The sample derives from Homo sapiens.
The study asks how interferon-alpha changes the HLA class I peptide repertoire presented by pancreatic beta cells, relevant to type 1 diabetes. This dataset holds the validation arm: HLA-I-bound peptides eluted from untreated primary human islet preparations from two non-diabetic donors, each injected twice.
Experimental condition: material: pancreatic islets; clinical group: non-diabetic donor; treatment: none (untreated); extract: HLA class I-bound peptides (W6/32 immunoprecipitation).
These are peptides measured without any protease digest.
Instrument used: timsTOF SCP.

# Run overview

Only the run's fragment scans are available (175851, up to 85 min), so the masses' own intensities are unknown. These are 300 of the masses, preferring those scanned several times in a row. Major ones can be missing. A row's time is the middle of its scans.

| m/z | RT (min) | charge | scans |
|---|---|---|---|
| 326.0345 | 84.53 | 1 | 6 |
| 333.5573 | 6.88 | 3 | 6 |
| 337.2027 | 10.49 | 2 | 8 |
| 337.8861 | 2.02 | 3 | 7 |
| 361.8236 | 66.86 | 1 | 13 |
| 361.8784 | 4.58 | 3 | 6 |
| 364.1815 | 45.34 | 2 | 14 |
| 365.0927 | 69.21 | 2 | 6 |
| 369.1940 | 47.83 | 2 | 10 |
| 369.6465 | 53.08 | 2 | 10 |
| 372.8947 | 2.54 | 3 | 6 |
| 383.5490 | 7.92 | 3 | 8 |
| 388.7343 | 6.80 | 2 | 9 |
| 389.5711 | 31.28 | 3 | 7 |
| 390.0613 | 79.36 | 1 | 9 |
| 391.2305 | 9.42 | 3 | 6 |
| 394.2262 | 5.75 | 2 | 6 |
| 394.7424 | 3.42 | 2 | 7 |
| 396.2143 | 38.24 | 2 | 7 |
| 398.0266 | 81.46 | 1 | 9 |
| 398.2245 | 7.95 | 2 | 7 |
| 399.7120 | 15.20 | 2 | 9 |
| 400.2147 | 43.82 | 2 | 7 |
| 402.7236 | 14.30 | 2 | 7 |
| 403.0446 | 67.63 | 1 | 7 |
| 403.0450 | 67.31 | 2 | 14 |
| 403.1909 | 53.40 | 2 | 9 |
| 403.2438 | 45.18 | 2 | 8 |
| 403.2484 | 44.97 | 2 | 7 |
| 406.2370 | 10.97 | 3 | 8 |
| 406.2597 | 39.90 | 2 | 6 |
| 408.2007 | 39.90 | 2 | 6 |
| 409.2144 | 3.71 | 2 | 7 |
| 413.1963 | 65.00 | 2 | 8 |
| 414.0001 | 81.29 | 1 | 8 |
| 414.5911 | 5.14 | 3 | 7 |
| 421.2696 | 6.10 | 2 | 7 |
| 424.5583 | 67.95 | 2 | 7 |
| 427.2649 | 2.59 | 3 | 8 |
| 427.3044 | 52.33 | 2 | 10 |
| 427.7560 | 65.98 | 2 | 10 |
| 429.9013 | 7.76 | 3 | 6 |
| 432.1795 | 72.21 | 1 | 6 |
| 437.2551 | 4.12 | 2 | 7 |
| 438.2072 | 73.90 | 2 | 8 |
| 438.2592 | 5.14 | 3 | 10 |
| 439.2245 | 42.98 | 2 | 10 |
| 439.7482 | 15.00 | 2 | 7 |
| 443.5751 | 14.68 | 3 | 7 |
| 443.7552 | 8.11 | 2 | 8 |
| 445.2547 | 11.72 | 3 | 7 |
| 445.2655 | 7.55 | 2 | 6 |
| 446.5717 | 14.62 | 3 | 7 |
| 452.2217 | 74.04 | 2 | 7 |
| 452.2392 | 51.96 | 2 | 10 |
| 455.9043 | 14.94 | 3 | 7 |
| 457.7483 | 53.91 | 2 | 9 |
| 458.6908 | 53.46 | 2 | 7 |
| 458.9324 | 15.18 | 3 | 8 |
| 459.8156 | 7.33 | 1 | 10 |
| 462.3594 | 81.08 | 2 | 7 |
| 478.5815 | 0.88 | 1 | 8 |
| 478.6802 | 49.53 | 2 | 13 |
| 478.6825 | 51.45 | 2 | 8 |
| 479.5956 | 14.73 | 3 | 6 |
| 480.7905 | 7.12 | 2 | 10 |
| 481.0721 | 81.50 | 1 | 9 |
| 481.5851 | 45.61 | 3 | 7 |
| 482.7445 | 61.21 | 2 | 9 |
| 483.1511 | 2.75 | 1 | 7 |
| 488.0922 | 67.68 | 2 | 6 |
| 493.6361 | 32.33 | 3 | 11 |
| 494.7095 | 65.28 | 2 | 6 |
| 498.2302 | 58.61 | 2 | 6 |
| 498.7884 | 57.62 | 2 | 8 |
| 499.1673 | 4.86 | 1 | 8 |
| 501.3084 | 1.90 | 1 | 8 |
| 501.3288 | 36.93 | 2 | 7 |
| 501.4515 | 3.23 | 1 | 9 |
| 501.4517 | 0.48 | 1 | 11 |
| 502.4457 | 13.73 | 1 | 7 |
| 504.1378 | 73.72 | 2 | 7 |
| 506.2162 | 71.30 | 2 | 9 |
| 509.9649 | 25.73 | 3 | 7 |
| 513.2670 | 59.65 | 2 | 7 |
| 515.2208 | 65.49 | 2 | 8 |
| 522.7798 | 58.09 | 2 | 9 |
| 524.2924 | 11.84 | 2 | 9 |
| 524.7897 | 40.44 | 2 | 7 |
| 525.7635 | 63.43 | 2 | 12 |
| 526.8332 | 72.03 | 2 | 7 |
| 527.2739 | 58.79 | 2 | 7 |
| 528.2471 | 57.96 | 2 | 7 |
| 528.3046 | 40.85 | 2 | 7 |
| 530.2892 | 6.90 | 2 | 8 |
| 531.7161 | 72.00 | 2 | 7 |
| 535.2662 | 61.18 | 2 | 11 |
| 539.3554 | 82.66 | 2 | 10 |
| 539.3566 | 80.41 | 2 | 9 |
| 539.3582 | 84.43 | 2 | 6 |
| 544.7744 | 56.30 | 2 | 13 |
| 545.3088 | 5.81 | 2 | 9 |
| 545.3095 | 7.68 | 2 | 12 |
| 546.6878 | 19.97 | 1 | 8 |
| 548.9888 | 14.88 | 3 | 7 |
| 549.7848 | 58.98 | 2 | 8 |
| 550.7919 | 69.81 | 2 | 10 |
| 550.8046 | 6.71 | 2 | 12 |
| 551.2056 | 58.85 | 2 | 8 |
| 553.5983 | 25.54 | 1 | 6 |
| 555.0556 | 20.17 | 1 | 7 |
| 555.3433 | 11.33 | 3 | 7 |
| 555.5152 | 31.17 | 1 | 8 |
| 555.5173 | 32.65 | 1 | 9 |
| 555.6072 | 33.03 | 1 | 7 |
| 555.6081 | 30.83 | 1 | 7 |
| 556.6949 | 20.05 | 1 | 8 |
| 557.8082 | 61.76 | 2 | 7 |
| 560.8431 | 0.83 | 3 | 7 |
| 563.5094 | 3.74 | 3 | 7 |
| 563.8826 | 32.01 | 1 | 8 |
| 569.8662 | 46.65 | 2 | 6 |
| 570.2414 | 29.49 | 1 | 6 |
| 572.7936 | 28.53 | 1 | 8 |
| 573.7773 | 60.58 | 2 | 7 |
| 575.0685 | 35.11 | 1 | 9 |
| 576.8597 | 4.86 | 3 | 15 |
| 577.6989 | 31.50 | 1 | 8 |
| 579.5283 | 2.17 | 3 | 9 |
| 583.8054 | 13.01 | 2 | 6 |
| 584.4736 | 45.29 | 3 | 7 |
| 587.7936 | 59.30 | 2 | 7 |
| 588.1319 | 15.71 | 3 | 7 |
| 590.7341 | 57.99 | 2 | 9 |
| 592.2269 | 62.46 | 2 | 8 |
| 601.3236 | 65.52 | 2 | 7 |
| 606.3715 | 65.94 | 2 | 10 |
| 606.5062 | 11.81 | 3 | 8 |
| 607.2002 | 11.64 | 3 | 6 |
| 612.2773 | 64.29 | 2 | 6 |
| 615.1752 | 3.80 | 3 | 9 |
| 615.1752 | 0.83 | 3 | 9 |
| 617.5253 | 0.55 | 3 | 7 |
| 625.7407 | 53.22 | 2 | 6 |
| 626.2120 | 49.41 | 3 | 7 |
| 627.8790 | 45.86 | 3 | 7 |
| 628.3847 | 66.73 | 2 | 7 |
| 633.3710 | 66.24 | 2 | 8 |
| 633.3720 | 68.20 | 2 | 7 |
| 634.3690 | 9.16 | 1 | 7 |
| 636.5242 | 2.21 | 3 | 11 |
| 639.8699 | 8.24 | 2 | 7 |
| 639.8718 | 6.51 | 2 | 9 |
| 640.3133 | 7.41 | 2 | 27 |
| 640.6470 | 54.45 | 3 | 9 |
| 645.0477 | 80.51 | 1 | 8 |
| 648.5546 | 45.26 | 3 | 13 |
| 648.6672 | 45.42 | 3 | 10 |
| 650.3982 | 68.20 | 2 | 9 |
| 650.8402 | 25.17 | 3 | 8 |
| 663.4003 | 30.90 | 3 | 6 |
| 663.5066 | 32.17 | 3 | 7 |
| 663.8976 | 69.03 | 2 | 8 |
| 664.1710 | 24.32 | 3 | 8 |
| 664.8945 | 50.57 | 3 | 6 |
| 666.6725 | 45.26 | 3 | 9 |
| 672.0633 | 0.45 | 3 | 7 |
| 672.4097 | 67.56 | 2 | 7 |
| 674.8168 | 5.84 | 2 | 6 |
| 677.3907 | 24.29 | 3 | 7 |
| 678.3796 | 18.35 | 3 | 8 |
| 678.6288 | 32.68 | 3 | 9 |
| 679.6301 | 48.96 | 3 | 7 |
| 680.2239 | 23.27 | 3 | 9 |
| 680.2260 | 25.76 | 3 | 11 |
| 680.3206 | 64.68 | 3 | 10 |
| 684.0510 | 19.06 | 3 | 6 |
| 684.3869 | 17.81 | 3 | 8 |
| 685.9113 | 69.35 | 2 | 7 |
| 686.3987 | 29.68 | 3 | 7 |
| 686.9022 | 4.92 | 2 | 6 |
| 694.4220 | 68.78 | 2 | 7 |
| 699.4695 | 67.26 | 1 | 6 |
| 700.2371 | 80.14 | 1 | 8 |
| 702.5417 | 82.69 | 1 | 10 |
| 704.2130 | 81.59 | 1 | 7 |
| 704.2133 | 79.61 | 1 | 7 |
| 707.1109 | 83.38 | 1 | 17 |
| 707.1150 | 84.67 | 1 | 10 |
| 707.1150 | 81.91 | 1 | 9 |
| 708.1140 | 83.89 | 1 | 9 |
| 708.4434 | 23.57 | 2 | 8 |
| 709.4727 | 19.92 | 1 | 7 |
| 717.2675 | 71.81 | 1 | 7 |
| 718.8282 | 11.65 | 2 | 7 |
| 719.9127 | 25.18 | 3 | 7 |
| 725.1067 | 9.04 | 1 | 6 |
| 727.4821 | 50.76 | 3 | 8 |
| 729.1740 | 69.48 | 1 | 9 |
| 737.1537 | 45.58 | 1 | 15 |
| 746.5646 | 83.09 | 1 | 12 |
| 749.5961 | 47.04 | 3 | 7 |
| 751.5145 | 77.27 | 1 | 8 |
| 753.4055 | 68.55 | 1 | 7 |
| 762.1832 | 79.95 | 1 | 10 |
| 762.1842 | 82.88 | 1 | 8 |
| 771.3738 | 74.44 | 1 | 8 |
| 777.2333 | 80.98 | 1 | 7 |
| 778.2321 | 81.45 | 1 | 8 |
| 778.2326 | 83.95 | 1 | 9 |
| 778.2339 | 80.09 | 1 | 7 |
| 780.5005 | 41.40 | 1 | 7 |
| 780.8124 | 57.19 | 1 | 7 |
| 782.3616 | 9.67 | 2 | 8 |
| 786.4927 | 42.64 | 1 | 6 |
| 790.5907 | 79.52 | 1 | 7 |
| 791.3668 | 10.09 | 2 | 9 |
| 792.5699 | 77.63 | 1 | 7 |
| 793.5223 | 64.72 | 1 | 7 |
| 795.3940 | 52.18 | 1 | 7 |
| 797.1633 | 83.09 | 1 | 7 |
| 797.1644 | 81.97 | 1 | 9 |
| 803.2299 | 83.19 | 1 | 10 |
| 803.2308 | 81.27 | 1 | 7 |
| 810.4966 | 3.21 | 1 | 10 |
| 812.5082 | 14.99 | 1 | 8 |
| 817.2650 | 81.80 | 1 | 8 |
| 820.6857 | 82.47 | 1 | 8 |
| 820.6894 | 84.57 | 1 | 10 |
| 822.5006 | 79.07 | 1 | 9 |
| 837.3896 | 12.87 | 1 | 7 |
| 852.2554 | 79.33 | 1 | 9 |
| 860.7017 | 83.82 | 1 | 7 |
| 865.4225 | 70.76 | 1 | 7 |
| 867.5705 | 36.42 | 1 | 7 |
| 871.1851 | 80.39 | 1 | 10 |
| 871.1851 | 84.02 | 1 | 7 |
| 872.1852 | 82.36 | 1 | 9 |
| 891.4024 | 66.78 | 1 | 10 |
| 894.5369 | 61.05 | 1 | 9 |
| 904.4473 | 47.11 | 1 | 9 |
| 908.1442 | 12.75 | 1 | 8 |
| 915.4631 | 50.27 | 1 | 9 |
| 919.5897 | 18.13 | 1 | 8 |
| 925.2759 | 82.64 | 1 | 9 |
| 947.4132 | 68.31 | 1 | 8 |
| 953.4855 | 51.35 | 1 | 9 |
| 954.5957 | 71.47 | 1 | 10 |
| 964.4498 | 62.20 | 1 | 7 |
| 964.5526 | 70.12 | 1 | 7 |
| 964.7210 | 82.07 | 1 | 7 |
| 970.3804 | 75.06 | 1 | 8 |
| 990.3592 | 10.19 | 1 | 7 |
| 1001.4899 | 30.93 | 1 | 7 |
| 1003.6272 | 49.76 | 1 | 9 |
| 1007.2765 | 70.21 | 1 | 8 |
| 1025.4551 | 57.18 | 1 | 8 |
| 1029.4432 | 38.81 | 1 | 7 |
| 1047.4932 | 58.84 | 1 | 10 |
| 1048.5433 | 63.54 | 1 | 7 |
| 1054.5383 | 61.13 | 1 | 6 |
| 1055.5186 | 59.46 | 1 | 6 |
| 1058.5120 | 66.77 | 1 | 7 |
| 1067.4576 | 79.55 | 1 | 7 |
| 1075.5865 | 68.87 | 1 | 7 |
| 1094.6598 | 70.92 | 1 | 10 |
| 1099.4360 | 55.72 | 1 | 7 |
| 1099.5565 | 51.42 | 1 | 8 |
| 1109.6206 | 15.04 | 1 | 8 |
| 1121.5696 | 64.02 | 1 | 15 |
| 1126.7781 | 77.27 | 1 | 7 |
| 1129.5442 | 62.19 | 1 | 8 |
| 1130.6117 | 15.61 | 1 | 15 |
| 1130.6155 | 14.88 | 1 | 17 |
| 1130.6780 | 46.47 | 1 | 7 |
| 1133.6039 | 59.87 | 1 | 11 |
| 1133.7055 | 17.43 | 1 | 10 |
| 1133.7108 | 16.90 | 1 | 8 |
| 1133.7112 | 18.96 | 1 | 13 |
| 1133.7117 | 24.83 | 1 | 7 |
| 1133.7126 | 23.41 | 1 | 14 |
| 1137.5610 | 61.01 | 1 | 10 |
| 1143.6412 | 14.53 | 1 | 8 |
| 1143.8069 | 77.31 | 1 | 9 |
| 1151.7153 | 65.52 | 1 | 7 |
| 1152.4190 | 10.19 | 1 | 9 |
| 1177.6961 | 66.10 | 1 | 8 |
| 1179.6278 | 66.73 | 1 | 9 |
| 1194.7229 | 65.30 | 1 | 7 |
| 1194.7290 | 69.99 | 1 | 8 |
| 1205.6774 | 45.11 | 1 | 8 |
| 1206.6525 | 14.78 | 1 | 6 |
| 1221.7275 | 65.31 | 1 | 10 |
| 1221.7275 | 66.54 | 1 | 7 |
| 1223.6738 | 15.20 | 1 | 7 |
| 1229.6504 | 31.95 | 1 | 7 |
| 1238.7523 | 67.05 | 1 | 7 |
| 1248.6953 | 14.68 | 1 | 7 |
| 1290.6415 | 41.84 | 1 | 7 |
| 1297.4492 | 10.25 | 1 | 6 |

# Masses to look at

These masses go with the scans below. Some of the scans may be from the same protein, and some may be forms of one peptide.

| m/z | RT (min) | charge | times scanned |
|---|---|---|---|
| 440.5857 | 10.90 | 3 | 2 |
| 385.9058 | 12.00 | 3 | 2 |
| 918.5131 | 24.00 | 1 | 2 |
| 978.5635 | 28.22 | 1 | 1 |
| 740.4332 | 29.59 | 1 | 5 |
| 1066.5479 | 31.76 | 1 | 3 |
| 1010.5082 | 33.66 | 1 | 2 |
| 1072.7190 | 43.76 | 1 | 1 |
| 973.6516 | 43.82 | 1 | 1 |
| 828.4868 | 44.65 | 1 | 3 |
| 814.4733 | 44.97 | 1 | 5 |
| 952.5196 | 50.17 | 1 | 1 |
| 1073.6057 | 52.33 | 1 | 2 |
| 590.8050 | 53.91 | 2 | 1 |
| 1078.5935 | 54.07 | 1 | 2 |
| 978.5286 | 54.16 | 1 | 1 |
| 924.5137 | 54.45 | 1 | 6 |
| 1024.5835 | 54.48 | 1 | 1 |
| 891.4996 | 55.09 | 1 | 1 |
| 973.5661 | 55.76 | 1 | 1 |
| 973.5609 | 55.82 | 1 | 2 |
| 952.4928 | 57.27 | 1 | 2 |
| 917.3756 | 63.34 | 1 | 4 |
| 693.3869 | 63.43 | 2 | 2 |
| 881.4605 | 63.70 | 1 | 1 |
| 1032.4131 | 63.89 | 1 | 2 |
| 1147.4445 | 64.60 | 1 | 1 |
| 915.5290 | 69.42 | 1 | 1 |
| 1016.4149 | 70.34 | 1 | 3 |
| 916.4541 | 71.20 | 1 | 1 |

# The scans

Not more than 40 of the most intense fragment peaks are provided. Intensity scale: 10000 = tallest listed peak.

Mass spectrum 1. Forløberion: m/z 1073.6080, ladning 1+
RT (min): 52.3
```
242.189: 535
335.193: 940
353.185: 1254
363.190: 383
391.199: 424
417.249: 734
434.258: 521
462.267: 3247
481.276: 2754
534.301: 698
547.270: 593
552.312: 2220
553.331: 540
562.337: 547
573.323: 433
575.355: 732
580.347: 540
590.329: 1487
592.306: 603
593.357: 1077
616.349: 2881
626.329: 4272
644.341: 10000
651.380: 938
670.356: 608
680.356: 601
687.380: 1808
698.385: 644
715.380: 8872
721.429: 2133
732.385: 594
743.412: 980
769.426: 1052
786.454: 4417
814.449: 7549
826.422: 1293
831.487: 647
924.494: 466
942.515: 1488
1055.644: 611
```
Peaks accounted for: 242.189 is internal LK, 353.185 is b3, 462.267 is internal KYAV, 481.276 is b4, 616.349 is a5, 626.329 is b5-H2O, 644.341 is b5, 687.380 is a6, 715.380 is b6, 721.429 is y6, 786.454 is a7, 814.449 is b7, 924.494 is b8-H2O, 942.515 is b8
What it could be:
1) (pyro)-QQLKYAVQI (prob. 0.99)

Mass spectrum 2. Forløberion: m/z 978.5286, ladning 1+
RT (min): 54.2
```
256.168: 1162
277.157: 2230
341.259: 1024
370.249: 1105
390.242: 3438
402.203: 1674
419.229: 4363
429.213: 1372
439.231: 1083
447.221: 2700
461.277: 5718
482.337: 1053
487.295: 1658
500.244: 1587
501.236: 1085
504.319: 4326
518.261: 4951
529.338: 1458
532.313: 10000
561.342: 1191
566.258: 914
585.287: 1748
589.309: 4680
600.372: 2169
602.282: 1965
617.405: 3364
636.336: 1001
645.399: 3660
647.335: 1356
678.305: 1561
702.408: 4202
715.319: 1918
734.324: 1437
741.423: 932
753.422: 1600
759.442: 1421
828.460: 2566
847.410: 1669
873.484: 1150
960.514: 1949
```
Peaks accounted for: 256.168 is internal LAA, 277.157 is b2, 390.242 is b3, 429.213 is y5-H2O, 447.221 is y5, 461.277 is b4, 500.244 is y6-H2O, 501.236 is y6-NH3, 504.319 is a5, 518.261 is y6, 532.313 is b5, 617.405 is a6, 645.399 is b6, 702.408 is b7, 741.423 is b8-H2O, 759.442 is b8, 873.484 is b9, 960.514 is prec-H2O
What it could be:
1) YLLAALGGNS (prob. 0.99)

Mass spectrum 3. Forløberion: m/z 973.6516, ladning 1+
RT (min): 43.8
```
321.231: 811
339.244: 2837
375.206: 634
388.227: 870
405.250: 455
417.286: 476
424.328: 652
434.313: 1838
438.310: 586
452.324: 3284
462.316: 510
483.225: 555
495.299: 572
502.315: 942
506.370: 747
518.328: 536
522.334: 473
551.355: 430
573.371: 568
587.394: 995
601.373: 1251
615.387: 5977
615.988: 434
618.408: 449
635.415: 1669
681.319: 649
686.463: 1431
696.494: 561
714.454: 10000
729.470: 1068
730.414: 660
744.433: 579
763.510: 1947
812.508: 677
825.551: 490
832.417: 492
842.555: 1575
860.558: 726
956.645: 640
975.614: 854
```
Peaks accounted for: 339.244 is b3, 405.250 is internal KLY, 424.328 is a4, 434.313 is b4-H2O, 452.324 is b4, 522.334 is y4, 587.394 is a5, 601.373 is internal PKLYV, 615.387 is b5, 635.415 is y5, 686.463 is a6, 714.454 is b6, 729.470 is internal PKLYVK, 763.510 is y6, 842.555 is b7, 860.558 is y7
What it could be:
1) LPKLYVKL (prob. 0.99)

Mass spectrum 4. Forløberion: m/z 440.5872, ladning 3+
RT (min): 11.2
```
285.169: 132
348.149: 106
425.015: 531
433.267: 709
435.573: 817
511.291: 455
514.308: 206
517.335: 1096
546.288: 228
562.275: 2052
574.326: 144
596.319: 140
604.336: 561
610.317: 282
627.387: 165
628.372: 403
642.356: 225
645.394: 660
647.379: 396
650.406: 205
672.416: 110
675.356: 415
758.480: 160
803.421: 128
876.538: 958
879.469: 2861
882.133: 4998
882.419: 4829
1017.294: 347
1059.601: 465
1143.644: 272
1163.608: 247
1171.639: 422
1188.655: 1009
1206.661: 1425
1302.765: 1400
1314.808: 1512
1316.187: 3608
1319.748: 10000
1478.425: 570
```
Peaks accounted for: 285.169 is b2, 517.335 is y4, 562.275 is b4, 627.387 is y5-H2O, 628.372 is y5-NH3, 645.394 is y5, 675.356 is b5, 758.480 is y6, 803.421 is b6, 1059.601 is b8, 1171.639 is b9-NH3, 1188.655 is b9, 1319.748 is prec
What it could be:
1) RQYNIQKKEI (prob. 0.99)

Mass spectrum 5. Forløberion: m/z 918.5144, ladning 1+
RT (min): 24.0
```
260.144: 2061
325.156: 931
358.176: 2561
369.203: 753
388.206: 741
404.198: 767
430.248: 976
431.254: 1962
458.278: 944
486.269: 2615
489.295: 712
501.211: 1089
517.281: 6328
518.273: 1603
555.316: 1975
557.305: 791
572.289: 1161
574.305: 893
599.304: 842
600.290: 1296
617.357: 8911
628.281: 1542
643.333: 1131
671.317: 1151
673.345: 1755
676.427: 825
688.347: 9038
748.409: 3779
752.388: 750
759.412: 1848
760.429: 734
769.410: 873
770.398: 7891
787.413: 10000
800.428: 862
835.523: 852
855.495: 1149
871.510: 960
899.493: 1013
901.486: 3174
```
Peaks accounted for: 260.144 is internal MK, 358.176 is internal SGNV, 404.198 is internal MKSG, 430.248 is b4, 517.281 is b5, 574.305 is b6, 617.357 is y6, 671.317 is b7-NH3, 688.347 is b7, 748.409 is y7, 759.412 is a8, 769.410 is b8-H2O, 770.398 is b8-NH3, 787.413 is b8, 901.486 is prec-NH3
What it could be:
1) AVMKSGNVL (prob. 0.99)

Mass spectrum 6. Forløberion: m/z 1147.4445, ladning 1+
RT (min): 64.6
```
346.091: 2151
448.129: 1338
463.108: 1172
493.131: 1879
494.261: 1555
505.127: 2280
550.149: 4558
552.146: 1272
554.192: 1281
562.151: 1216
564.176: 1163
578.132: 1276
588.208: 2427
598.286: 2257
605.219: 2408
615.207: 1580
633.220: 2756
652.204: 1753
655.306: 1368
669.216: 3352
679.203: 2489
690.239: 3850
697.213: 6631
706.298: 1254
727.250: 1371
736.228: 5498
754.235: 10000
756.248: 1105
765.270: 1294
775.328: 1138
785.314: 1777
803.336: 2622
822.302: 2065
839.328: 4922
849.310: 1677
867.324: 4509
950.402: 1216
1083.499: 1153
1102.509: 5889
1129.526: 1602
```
Peaks accounted for: 346.091 is b3, 493.131 is b4, 550.149 is b5, 598.286 is y5, 633.220 is b6-CH4SO, 655.306 is y6, 669.216 is a6, 679.203 is b6-H2O, 690.239 is b7-CH4SO, 697.213 is b6, 736.228 is b7-H2O, 754.235 is b7, 839.328 is a8, 849.310 is b8-H2O, 867.324 is b8, 950.402 is b9-CH4SO
What it could be:
1) DDDM(ox)GFGLFD (prob. 0.99)

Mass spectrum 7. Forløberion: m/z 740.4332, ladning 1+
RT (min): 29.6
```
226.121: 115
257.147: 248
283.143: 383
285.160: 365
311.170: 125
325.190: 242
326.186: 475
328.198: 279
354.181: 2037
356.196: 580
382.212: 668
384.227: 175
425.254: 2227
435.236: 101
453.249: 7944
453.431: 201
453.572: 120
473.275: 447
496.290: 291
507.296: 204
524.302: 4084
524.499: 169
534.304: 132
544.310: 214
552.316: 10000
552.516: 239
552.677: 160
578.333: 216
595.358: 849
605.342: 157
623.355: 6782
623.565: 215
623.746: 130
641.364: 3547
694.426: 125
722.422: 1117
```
Peaks accounted for: 226.121 is internal PAG, 283.143 is internal PAGG, 285.160 is internal GGAV, 325.190 is b4, 354.181 is internal PAGGA, 382.212 is b5, 425.254 is a6, 435.236 is b6-H2O, 453.249 is b6, 473.275 is y6, 534.304 is b7-H2O, 544.310 is y7, 552.316 is b7, 595.358 is a8, 605.342 is b8-H2O, 623.355 is b8, 641.364 is y8, 722.422 is prec-H2O
What it could be:
1) VPAGGAVAV (prob. 0.99)

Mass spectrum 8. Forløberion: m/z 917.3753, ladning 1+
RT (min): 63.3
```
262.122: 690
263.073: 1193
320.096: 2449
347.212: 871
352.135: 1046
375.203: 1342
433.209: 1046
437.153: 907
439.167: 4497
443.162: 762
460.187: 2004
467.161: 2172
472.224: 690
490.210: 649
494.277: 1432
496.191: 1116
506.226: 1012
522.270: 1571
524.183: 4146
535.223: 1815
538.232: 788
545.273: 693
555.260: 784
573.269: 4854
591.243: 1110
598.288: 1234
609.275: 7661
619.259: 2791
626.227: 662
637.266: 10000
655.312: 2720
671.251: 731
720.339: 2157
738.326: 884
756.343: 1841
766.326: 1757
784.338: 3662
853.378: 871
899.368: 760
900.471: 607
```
Compared with scan 6, the neutral mass is about 230.07 Da lighter. Recurring here: that scan's y5 and y6. Shifted by that mass: scan 6's b8 to 637.266 (b6 here).
Peaks accounted for: 262.122 is internal GFG, 263.073 is b2, 320.096 is b3, 352.135 is internal M(ox)GF, 375.203 is internal GFGL, 433.209 is y4-H2O, 439.167 is a4, 460.187 is b5-CH4SO, 467.161 is b4, 496.191 is a5, 524.183 is b5, 573.269 is b6-CH4SO, 598.288 is y5, 609.275 is a6, 619.259 is b6-H2O, 637.266 is b6, 655.312 is y6, 720.339 is b7-CH4SO, 756.343 is a7, 766.326 is b7-H2O, 784.338 is b7, 853.378 is prec-CH4SO, 899.368 is prec-H2O
What it could be:
1) DM(ox)GFGLFD (prob. 0.99)

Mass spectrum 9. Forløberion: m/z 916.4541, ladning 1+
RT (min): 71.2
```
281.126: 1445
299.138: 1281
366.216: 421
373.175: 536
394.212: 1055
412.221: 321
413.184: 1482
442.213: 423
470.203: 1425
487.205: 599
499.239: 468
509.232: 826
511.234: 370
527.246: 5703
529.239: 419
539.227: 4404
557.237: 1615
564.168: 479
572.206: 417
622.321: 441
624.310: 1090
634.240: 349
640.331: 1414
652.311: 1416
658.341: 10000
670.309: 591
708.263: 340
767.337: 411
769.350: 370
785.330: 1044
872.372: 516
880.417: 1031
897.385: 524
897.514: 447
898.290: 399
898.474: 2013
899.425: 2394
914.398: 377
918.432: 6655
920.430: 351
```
Peaks accounted for: 299.138 is internal PGGS, 373.175 is internal GSID, 412.221 is internal PGGSI, 413.184 is b4, 442.213 is a5, 470.203 is b5, 527.246 is internal PGGSID, 529.239 is a6, 539.227 is b6-H2O, 557.237 is b6, 640.331 is y7-H2O, 652.311 is b7-H2O, 658.341 is y7, 670.309 is b7, 767.337 is b8-H2O, 785.330 is b8, 899.425 is prec-NH3
What it could be:
1) (pyro)-QFPGGSIDL (prob. 0.99)

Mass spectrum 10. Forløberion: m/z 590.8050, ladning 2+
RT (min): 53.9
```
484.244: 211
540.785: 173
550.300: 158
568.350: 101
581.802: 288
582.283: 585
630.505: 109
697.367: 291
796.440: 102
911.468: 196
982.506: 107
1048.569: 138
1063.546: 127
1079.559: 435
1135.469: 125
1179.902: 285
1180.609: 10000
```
Peaks accounted for: 484.244 is b5, 550.300 is y4, 581.802 is prec-H2O++, 697.367 is y5, 796.440 is y6, 911.468 is y7, 982.506 is y8, 1079.559 is y9, 1180.609 is prec
What it could be:
1) TPADVFFREV (prob. 0.99)

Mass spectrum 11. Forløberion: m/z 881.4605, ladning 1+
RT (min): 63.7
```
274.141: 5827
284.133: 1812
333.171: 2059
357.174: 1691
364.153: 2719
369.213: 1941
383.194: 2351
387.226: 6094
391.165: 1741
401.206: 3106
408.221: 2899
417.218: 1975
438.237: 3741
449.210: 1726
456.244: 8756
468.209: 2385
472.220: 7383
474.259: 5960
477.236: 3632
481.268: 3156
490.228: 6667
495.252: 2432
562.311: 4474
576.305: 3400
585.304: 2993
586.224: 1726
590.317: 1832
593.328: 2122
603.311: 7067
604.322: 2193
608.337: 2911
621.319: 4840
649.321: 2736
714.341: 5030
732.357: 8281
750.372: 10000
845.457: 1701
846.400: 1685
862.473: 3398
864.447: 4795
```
Peaks accounted for: 274.141 is b3, 364.153 is internal SFE, 369.213 is b4-H2O, 387.226 is b4, 408.221 is y3, 456.244 is b5-H2O, 474.259 is b5, 477.236 is y4-H2O, 495.252 is y4, 590.317 is y5-H2O, 593.328 is a6, 603.311 is b6-H2O, 604.322 is b6-H2O iso1, 608.337 is y5, 621.319 is b6, 732.357 is b7-H2O, 750.372 is b7, 864.447 is prec-NH3
What it could be:
1) SSVLSFEI (prob. 0.95)

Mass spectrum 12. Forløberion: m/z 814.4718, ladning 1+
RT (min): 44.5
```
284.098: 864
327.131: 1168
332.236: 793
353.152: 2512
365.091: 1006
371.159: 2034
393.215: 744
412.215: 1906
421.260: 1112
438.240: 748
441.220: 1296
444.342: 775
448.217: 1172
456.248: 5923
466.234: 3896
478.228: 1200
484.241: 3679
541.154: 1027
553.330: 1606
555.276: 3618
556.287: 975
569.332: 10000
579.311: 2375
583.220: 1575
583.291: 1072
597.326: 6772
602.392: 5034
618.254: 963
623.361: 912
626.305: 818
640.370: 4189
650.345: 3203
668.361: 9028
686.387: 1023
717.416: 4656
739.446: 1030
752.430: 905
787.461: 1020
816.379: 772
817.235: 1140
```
Peaks accounted for: 353.152 is b4-H2O, 371.159 is b4, 456.248 is a5, 466.234 is b5-H2O, 484.241 is b5, 569.332 is a6, 579.311 is b6-H2O, 597.326 is b6, 602.392 is y6, 640.370 is a7, 650.345 is b7-H2O, 668.361 is b7, 717.416 is y7
What it could be:
1) PDGTLLAK (prob. 0.99)

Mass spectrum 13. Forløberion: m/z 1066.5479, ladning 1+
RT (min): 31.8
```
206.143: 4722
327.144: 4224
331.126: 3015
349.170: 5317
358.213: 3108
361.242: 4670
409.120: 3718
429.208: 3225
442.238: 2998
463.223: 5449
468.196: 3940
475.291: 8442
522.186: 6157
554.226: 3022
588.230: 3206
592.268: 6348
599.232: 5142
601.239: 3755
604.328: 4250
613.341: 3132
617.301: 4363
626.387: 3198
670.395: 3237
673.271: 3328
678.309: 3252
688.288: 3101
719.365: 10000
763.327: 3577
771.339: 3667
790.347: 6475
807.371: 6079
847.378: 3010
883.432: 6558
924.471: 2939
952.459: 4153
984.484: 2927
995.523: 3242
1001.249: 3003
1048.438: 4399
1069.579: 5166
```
Peaks accounted for: 361.242 is y3, 463.223 is b4, 475.291 is y4, 522.186 is internal YDEN, 592.268 is b5, 604.328 is y5, 688.288 is b6-H2O, 719.365 is y6, 790.347 is b7-NH3, 807.371 is b7, 995.523 is y8
What it could be:
1) ALYDENTKL (prob. 0.99)

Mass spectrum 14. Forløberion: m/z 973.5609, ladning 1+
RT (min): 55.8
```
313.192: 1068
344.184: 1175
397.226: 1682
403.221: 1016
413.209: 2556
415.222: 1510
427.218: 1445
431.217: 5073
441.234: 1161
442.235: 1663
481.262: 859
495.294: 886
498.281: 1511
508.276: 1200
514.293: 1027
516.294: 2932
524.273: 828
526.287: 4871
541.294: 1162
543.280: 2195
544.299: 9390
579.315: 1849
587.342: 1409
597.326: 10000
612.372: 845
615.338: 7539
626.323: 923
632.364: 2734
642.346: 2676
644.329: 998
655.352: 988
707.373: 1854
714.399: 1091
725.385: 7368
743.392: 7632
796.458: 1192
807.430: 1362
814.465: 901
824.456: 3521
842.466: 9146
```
Peaks accounted for: 313.192 is internal LAQ, 344.184 is internal TEL, 403.221 is a4, 413.209 is b4-H2O, 415.222 is internal TELA, 431.217 is b4, 442.235 is internal ELAQ, 526.287 is b5-H2O, 544.299 is b5, 587.342 is a6, 597.326 is b6-H2O, 615.338 is b6, 725.385 is b7-H2O, 743.392 is b7, 814.465 is a8, 824.456 is b8-H2O, 842.466 is b8
What it could be:
1) TVTELAQVI (prob. 0.99)

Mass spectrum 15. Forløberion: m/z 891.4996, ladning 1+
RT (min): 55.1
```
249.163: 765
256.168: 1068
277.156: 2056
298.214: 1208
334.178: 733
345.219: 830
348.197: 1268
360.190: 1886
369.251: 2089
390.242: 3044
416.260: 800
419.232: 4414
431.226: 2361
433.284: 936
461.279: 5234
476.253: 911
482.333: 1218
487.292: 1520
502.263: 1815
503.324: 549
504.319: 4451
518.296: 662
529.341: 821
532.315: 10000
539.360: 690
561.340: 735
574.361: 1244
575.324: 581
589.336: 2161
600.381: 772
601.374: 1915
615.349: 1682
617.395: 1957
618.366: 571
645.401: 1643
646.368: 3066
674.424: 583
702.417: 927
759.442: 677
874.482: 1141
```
Compared with scan 2, this peptide measures about 87.03 Da lighter. Recurring here: scan 2's b2, b3, b4, b5, b6, b7 and b8. Shifted by that mass: that scan's y5 to 360.190 (y4 here), y6 to 431.226 (y5 here).
Peaks accounted for: 249.163 is a2, 256.168 is internal LAA, 277.156 is b2, 298.214 is internal LLA, 360.190 is y4, 369.251 is internal LLAA, 390.242 is b3, 431.226 is y5, 433.284 is a4, 461.279 is b4, 502.263 is y6, 504.319 is a5, 532.315 is b5, 615.349 is y7, 645.401 is b6, 674.424 is a7, 702.417 is b7, 759.442 is b8, 874.482 is prec-NH3
What it could be:
1) YLLAALGGN (prob. 0.95)

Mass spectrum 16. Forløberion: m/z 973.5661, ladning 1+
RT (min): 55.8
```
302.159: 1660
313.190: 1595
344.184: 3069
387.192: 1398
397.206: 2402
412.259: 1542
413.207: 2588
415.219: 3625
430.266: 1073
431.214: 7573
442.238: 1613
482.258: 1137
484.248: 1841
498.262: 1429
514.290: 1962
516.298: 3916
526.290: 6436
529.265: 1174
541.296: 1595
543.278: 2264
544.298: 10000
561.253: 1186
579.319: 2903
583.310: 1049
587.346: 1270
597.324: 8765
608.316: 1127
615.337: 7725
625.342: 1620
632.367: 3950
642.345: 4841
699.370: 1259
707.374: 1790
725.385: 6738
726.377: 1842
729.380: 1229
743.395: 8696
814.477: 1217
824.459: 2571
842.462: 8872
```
Same precursor as scan 14 and at about the same time. Recurring here: scan 14's b4, b5, b6, b7 and b8.
Peaks accounted for: 313.190 is internal LAQ, 344.184 is internal TEL, 412.259 is y4-H2O, 413.207 is b4-H2O, 415.219 is internal TELA, 430.266 is y4, 431.214 is b4, 516.298 is a5, 526.290 is b5-H2O, 544.298 is b5, 587.346 is a6, 597.324 is b6-H2O, 615.337 is b6, 725.385 is b7-H2O, 726.377 is b7-H2O iso1, 743.395 is b7, 814.477 is a8, 824.459 is b8-H2O, 842.462 is b8
What it could be:
1) TVTELAQVI (prob. 0.99)

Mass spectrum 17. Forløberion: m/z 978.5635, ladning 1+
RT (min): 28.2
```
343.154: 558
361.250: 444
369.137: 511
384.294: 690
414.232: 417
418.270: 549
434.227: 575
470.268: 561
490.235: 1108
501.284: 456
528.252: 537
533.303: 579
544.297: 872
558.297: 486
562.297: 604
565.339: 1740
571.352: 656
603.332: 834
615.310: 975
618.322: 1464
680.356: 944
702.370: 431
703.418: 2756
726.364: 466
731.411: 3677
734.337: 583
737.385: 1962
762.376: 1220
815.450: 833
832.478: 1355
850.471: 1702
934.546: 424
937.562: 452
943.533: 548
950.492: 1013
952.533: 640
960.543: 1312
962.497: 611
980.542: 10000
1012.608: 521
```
Peaks accounted for: 361.250 is y3, 414.232 is b4, 418.270 is y4, 544.297 is b5-NH3, 565.339 is y5, 618.322 is b6, 680.356 is y6, 703.418 is a7, 731.411 is b7, 737.385 is y7, 815.450 is b8-NH3, 832.478 is b8, 850.471 is y8, 960.543 is prec-H2O
What it could be:
1) KIGDFGLTK (prob. 0.99)

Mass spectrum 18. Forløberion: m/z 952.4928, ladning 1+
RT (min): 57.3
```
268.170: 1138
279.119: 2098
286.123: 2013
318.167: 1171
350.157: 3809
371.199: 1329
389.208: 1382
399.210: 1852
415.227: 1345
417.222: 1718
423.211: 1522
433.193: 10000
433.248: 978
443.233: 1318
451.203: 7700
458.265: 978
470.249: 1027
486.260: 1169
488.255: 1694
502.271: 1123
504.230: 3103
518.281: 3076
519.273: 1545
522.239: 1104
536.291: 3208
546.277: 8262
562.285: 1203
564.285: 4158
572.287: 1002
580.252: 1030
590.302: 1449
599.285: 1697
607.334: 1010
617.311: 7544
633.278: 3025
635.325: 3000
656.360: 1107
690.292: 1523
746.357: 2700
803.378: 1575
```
Peaks accounted for: 279.119 is b2, 318.167 is y3, 350.157 is b3, 371.199 is y4-H2O, 389.208 is y4, 415.227 is internal TIAE, 417.222 is internal MATI, 423.211 is a4, 433.193 is b4-H2O, 451.203 is b4, 536.291 is a5, 546.277 is b5-H2O, 564.285 is b5, 607.334 is a6, 617.311 is b6-H2O, 635.325 is b6, 656.360 is y7-H2O, 746.357 is b7-H2O, 803.378 is b8-H2O
What it could be:
1) FMATIAEGL (prob. 0.99)

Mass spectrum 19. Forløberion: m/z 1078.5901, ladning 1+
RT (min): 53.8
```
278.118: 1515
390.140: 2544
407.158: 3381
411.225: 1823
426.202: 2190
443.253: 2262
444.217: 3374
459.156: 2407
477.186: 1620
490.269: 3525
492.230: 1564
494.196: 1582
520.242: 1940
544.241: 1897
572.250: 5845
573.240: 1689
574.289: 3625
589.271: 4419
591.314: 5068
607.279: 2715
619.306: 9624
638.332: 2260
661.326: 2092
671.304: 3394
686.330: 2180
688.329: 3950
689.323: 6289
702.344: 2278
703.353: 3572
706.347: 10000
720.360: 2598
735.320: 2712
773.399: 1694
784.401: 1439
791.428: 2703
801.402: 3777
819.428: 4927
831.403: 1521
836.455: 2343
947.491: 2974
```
Peaks accounted for: 278.118 is internal YN, 407.158 is internal YNE, 443.253 is y4-NH3, 444.217 is internal NESL, 490.269 is b4, 494.196 is internal YNES, 520.242 is internal LYNE, 591.314 is a5, 619.306 is b5, 686.330 is y6-NH3, 688.329 is b6-H2O, 689.323 is b6-NH3, 703.353 is y6, 706.347 is b6, 791.428 is a7, 801.402 is b7-H2O, 819.428 is b7, 947.491 is b8
What it could be:
1) VLYNESLQL (prob. 0.99)

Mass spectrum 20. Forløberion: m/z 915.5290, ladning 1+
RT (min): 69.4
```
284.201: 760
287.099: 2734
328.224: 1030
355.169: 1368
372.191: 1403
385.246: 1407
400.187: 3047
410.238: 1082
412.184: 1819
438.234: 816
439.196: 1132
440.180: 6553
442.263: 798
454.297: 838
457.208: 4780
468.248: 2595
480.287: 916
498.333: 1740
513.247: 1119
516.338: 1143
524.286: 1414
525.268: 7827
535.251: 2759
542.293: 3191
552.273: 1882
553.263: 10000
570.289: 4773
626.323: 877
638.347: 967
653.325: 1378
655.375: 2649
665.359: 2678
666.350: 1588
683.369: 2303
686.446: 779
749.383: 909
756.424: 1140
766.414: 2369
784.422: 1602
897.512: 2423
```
Peaks accounted for: 284.201 is internal IGI, 287.099 is b3, 328.224 is y3-H2O, 372.191 is a4, 385.246 is internal GILT, 400.187 is b4, 439.196 is b5-H2O, 440.180 is b5-NH3, 457.208 is b5, 498.333 is y5-H2O, 516.338 is y5, 542.293 is a6, 552.273 is b6-H2O, 553.263 is b6-NH3, 570.289 is b6, 655.375 is a7, 665.359 is b7-H2O, 666.350 is b7-NH3, 683.369 is b7, 686.446 is y7, 756.424 is a8, 766.414 is b8-H2O, 784.422 is b8, 897.512 is prec-H2O
What it could be:
1) DNGIGILTL (prob. 0.99)

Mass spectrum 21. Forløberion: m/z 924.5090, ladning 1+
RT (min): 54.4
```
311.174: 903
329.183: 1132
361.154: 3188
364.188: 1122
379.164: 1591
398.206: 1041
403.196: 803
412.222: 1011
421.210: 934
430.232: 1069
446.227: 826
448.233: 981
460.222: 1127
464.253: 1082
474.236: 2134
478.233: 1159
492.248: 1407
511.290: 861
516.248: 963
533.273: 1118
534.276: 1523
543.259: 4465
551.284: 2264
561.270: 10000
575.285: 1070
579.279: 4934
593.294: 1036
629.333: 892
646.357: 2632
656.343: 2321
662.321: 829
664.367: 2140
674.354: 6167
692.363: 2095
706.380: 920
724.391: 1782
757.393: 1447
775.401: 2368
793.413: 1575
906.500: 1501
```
Peaks accounted for: 329.183 is internal GGTI, 364.188 is b3, 379.164 is internal YGGT, 403.196 is b4-H2O, 421.210 is b4, 460.222 is b5-H2O, 478.233 is b5, 551.284 is a6, 561.270 is b6-H2O, 579.279 is b6, 664.367 is a7, 674.354 is b7-H2O, 692.363 is b7, 706.380 is y7-H2O, 724.391 is y7, 775.401 is b8-H2O, 793.413 is b8, 906.500 is prec-H2O
What it could be:
1) SLYGGTITI (prob. 0.99)

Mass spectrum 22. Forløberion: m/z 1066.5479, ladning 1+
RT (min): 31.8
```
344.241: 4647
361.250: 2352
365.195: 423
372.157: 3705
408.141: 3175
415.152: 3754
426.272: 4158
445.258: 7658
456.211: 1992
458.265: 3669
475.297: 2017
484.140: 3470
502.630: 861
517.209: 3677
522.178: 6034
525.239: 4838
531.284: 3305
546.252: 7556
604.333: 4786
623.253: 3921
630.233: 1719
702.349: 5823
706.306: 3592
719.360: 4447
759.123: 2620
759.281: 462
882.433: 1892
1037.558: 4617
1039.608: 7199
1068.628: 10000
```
The same precursor as scan 13 and at about the same time. Shared peaks include that scan's y3, y4, y5 and y6.
Peaks accounted for: 361.250 is y3, 408.141 is internal YDE, 458.265 is y4-NH3, 475.297 is y4, 604.333 is y5, 702.349 is y6-NH3, 706.306 is b6, 719.360 is y6, 882.433 is y7
What it could be:
1) ALYDENTKL (prob. 0.99)

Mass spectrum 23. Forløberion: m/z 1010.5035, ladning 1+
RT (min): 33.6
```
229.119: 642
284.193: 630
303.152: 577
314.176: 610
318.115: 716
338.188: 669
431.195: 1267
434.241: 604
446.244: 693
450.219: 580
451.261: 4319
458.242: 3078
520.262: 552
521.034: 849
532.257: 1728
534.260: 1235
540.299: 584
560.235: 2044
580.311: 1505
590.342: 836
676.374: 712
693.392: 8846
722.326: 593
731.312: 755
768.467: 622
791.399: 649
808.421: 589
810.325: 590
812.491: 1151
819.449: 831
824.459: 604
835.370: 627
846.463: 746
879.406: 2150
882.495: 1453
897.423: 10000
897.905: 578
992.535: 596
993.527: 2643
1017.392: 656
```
Peaks accounted for: 318.115 is b3, 431.195 is b4, 451.261 is y3, 560.235 is b5, 580.311 is y4, 676.374 is y5-NH3, 693.392 is y5, 791.399 is y6-NH3, 808.421 is y6, 879.406 is b7
What it could be:
1) MADIEYRL (prob. 0.99)

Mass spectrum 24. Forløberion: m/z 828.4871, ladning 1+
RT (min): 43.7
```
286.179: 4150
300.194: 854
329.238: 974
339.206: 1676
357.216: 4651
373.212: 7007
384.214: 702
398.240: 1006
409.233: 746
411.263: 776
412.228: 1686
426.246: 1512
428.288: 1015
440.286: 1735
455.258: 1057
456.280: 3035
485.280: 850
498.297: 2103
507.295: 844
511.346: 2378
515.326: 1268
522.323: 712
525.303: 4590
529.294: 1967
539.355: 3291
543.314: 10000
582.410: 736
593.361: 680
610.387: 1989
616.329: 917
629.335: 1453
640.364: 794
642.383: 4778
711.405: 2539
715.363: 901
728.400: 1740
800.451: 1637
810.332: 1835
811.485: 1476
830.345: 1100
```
Peaks accounted for: 286.179 is y3, 300.194 is b3, 339.206 is b4-H2O, 357.216 is b4, 373.212 is y4, 428.288 is a5, 456.280 is b5, 515.326 is a6, 525.303 is b6-H2O, 529.294 is y6, 543.314 is b6, 640.364 is b7, 642.383 is y7, 711.405 is b8, 811.485 is prec-NH3
What it could be:
1) SVIGVSPAV (prob. 0.99)

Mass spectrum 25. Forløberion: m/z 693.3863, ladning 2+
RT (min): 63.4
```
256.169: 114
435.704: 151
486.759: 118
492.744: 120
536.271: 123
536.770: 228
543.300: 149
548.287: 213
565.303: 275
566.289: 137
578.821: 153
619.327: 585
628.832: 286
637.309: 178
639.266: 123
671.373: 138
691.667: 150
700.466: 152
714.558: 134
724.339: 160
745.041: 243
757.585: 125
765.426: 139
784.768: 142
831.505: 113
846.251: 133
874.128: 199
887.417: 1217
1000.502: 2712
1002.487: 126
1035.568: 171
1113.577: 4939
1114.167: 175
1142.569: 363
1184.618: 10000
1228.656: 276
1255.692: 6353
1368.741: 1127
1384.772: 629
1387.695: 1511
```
Peaks accounted for: 256.169 is internal LAA, 435.704 is b7-NH3++, 548.287 is b9-H2O++, 566.289 is b4, 619.327 is b11-H2O++, 637.309 is b5, 724.339 is b6, 887.417 is b7, 1000.502 is b8, 1113.577 is b9, 1184.618 is b10, 1255.692 is b11
What it could be:
1) M(ox)RYVASYLLAAL-(amid) (prob. 0.99)

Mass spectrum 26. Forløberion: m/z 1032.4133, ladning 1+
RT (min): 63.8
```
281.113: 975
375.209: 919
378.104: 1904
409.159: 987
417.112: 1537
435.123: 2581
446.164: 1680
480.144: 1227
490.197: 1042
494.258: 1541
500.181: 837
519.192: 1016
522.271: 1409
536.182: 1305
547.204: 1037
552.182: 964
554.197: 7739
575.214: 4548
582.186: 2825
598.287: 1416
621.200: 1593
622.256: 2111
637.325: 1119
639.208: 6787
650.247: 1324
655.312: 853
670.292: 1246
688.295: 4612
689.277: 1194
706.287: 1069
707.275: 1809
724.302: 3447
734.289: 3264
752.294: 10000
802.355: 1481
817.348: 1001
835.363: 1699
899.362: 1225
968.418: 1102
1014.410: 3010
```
Relative to scan 6, this peptide measures about 115.03 Da lighter. The peaks in common include scan 6's y5 and y6. Shifted by that mass: that scan's b4 to 378.104 (b3 here), b5 to 435.123 (b4 here), b6 to 582.186 (b5 here), b7 to 639.208 (b6 here), b8 to 752.294 (b7 here).
Peaks accounted for: 281.113 is y2, 375.209 is internal GFGL, 378.104 is b3, 409.159 is internal M(ox)GFG, 417.112 is b4-H2O, 435.123 is b4, 554.197 is a5, 575.214 is b6-CH4SO, 582.186 is b5, 598.287 is y5, 621.200 is b6-H2O, 639.208 is b6, 655.312 is y6, 688.295 is b7-CH4SO, 724.302 is a7, 734.289 is b7-H2O, 752.294 is b7, 802.355 is y7, 835.363 is b8-CH4SO, 899.362 is b8
What it could be:
1) DDM(ox)GFGLFD (prob. 0.99)

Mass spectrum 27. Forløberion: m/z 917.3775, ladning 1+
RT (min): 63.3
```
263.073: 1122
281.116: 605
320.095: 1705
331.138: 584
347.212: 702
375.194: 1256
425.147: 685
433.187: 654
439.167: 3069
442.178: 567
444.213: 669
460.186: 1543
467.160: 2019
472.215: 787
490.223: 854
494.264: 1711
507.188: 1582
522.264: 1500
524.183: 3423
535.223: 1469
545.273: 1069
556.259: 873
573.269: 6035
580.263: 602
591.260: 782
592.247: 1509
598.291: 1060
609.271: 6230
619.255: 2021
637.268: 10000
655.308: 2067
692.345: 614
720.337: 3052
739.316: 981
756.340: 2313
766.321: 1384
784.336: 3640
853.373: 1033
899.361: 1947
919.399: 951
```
Same precursor as scan 8 and at about the same time. Recurring here: that scan's b2, b3, b4, b5, b6, b7, y5 and y6.
Peaks accounted for: 263.073 is b2, 281.116 is y2, 320.095 is b3, 439.167 is a4, 460.186 is b5-CH4SO, 467.160 is b4, 524.183 is b5, 573.269 is b6-CH4SO, 598.291 is y5, 609.271 is a6, 619.255 is b6-H2O, 637.268 is b6, 655.308 is y6, 720.337 is b7-CH4SO, 756.340 is a7, 766.321 is b7-H2O, 784.336 is b7, 853.373 is prec-CH4SO, 899.361 is prec-H2O
What it could be:
1) DM(ox)GFGLFD (prob. 0.99)

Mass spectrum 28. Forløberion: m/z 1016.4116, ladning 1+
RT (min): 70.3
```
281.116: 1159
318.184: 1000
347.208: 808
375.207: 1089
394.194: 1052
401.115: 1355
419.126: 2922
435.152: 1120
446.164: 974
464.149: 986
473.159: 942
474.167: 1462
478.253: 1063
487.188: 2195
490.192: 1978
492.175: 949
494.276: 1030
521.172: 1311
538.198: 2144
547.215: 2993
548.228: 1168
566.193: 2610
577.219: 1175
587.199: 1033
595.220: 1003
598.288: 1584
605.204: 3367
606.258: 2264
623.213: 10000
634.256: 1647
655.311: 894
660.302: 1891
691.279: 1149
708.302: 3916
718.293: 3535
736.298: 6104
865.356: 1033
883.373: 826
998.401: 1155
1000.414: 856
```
Relative to scan 26, the neutral mass is about 16.00 Da lighter. The peaks in common include that scan's y2, y5 and y6. Shifted by that mass: scan 26's b4 to 419.126, b5 to 566.193, b6 to 623.213, b7 to 736.298, b8 to 883.373.
Peaks accounted for: 281.116 is y2, 318.184 is internal FGL, 375.207 is internal GFGL, 394.194 is y3, 401.115 is b4-H2O, 419.126 is b4, 538.198 is a5, 566.193 is b5, 595.220 is a6, 598.288 is y5, 605.204 is b6-H2O, 623.213 is b6, 655.311 is y6, 708.302 is a7, 718.293 is b7-H2O, 736.298 is b7, 865.356 is b8-H2O, 883.373 is b8, 998.401 is prec-H2O
What it could be:
1) DDMGFGLFD (prob. 0.99)

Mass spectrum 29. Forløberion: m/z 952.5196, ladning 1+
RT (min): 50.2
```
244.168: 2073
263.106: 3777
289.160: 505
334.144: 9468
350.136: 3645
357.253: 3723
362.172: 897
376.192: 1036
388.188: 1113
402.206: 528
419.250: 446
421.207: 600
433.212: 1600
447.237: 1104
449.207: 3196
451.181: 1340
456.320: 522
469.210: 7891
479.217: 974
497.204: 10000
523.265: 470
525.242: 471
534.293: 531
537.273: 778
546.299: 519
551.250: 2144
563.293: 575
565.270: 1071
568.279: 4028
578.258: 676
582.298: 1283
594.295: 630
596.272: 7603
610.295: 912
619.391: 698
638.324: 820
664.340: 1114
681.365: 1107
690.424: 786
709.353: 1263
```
Peaks accounted for: 244.168 is y2, 263.106 is b2, 334.144 is b3, 350.136 is internal DAY, 357.253 is y3, 449.207 is internal DAYV, 456.320 is y4, 469.210 is a4, 497.204 is b4, 568.279 is a5, 578.258 is b5-H2O, 596.272 is b5, 619.391 is y5, 681.365 is a6, 690.424 is y6, 709.353 is b6
What it could be:
1) FDAYVLPK (prob. 0.99)

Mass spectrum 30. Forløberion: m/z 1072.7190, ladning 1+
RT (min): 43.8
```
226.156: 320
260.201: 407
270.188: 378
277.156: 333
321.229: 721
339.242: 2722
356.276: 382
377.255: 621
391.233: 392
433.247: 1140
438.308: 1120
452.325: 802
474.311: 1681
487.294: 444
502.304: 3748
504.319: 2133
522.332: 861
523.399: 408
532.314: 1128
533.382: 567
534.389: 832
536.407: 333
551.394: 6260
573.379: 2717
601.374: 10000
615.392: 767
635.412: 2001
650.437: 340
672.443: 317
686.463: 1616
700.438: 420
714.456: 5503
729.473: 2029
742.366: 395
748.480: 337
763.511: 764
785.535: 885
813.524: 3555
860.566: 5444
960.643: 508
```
Compared with scan 3, the neutral mass is about 99.07 Da heavier. Recurring here: that scan's y4, y5, y6 and y7. Moved by the same mass: that scan's b3 to 438.308 (b4 here), b4 to 551.394 (b5 here), b5 to 714.456 (b6 here), b6 to 813.524 (b7 here).
Peaks accounted for: 226.156 is internal PK, 260.201 is y2, 277.156 is internal LY, 339.242 is internal LPK, 391.233 is internal YVK, 438.308 is b4, 452.325 is internal LPKL, 502.304 is internal PKLY, 504.319 is y4-H2O, 522.332 is y4, 523.399 is a5, 533.382 is b5-H2O, 551.394 is b5, 601.374 is internal PKLYV, 635.412 is y5, 686.463 is a6, 714.456 is b6, 729.473 is internal PKLYVK, 763.511 is y6, 785.535 is a7, 813.524 is b7, 860.566 is y7
What it could be:
1) VLPKLYVKL (prob. 0.99)

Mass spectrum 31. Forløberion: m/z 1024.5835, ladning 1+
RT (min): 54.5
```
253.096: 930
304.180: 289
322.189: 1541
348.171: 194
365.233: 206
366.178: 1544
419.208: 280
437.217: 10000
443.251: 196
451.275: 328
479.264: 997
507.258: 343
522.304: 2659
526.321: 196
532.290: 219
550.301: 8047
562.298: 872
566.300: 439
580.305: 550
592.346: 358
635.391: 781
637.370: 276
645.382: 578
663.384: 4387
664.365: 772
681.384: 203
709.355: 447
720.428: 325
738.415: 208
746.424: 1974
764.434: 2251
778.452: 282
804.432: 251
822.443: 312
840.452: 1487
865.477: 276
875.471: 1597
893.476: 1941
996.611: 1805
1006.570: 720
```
Peaks accounted for: 253.096 is internal HD, 322.189 is b3, 366.178 is internal LHD, 419.208 is b4-H2O, 437.217 is b4, 443.251 is internal DILT, 479.264 is internal LHDI, 522.304 is a5, 532.290 is b5-H2O, 550.301 is b5, 635.391 is a6, 663.384 is b6, 746.424 is b7-H2O, 764.434 is b7, 822.443 is y7-H2O, 840.452 is y7, 865.477 is a8, 875.471 is b8-H2O, 893.476 is b8, 1006.570 is prec-H2O
What it could be:
1) ALHDILTEI (prob. 0.99)

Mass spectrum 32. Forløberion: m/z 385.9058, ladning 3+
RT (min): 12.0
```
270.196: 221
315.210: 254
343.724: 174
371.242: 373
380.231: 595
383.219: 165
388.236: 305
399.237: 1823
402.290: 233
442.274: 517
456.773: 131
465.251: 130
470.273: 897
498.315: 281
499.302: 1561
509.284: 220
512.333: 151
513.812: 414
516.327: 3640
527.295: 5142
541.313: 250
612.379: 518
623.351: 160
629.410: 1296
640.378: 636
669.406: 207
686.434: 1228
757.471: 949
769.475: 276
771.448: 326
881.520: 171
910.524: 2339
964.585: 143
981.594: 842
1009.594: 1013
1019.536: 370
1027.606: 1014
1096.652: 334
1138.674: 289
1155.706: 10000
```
Peaks accounted for: 270.196 is b2, 315.210 is y5++, 343.724 is y6++, 371.242 is a3, 380.231 is prec-NH3+++, 399.237 is b3, 442.274 is a4, 470.273 is b4, 498.315 is y4-H2O, 499.302 is y4-NH3, 509.284 is b5-H2O, 516.327 is y4, 527.295 is b5, 612.379 is y5-NH3, 623.351 is b6-NH3, 629.410 is y5, 640.378 is b6, 669.406 is y6-NH3, 686.434 is y6, 757.471 is y7, 910.524 is b8, 981.594 is y9-H2O, 1009.594 is b9, 1155.706 is prec
What it could be:
1) RLEAGLNRVK (prob. 0.99)

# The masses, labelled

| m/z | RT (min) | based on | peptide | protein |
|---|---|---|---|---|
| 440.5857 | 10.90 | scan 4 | RQYNIQKKEI | CDC73 |
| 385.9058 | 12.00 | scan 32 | RLEAGLNRVK | GNG5 |
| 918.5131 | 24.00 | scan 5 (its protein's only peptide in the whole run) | AVMKSGNVL | LAMA5 (rests on one peptide) |
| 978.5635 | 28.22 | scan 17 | KIGDFGLTK | JAK1 (or a close relative) |
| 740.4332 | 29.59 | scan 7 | VPAGGAVAV | RPLP2 |
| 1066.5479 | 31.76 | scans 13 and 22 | ALYDENTKL | JAK1 |
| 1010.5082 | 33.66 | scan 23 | MADIEYRL | RFC5 |
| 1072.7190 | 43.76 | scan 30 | VLPKLYVKL | RPS26P11 (or a close relative) |
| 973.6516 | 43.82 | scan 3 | LPKLYVKL | RPS26P11 (or a close relative) |
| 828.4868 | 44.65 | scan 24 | SVIGVSPAV | MADD |
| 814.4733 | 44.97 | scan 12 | PDGTLLAK | NIT2 |
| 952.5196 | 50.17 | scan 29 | FDAYVLPK | RPS26P11 (or a close relative) |
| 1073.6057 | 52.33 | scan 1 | (pyro)-QQLKYAVQI | JAK1 |
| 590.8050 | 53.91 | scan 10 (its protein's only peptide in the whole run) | TPADVFFREV | NUP133 (rests on one peptide) |
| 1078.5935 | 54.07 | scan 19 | VLYNESLQL | RNF20 |
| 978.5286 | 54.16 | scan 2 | YLLAALGGNS | RPLP2 |
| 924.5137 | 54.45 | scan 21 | SLYGGTITI | RNF20 |
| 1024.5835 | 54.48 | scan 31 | ALHDILTEI | RFC5 |
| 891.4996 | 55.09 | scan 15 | YLLAALGGN | RPLP2 |
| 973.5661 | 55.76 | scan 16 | TVTELAQVI | GLYR1 |
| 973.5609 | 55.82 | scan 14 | TVTELAQVI | GLYR1 |
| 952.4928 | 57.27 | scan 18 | FMATIAEGL | GLYR1 |
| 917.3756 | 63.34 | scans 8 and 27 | DM(ox)GFGLFD | RPLP2 (or a close relative) |
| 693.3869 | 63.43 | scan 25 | M(ox)RYVASYLLAAL-(amid) | RPLP2 |
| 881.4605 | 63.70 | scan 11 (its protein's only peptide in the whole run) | SSVLSFEI | TIFA (rests on one peptide) |
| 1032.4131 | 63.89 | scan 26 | DDM(ox)GFGLFD | RPLP2 (or a close relative) |
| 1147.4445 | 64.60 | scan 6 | DDDM(ox)GFGLFD | RPLP2 (or a close relative) |
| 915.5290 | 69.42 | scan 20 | DNGIGILTL | ECHDC1 |
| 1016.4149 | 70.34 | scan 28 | DDMGFGLFD | RPLP2 (or a close relative) |
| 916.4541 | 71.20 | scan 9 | (pyro)-QFPGGSIDL | ECHDC1 |

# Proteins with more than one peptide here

- Scans 1, 13, 17 and 22: 3 peptides of Tyrosine-protein kinase JAK1 (JAK1, P23458). These scans cover residues 79-87, 979-987 and 1018-1026 of its 1154 residues. 1 of the peptides could also come from a close relative.
- Scans 2, 6, 7, 8, 15, 25, 26, 27 and 28: 7 peptides of Large ribosomal subunit protein P2 (RPLP2, P05387). These scans cover residues 1-16, 65-73 and 106-115 of its 115 residues. 3 of the peptides could also come from a close relative.
- Scans 3, 29 and 30: 3 peptides of Putative ribosomal protein eS26-like (RPS26P11, Q5JNZ5). These scans cover residues 59-71 of its 115 residues. Each could also come from a close relative.
- Scans 9 and 20: 2 peptides of Ethylmalonyl-CoA decarboxylase (ECHDC1, Q9NTX5). These scans cover residues 49-57 and 61-69 of its 307 residues.
- Scans 14, 16 and 18: 2 peptides of Cytokine-like nuclear factor N-PAC (GLYR1, Q49A26). These scans cover residues 367-375 and 447-455 of its 553 residues.
- Scans 19 and 21: 2 peptides of E3 ubiquitin-protein ligase BRE1A (RNF20, Q5VTR2). These scans cover residues 312-320 and 390-398 of its 975 residues.
- Scans 23 and 31: 2 peptides of Replication factor C subunit 5 (RFC5, P40937). These scans cover residues 276-284 and 305-312 of its 340 residues.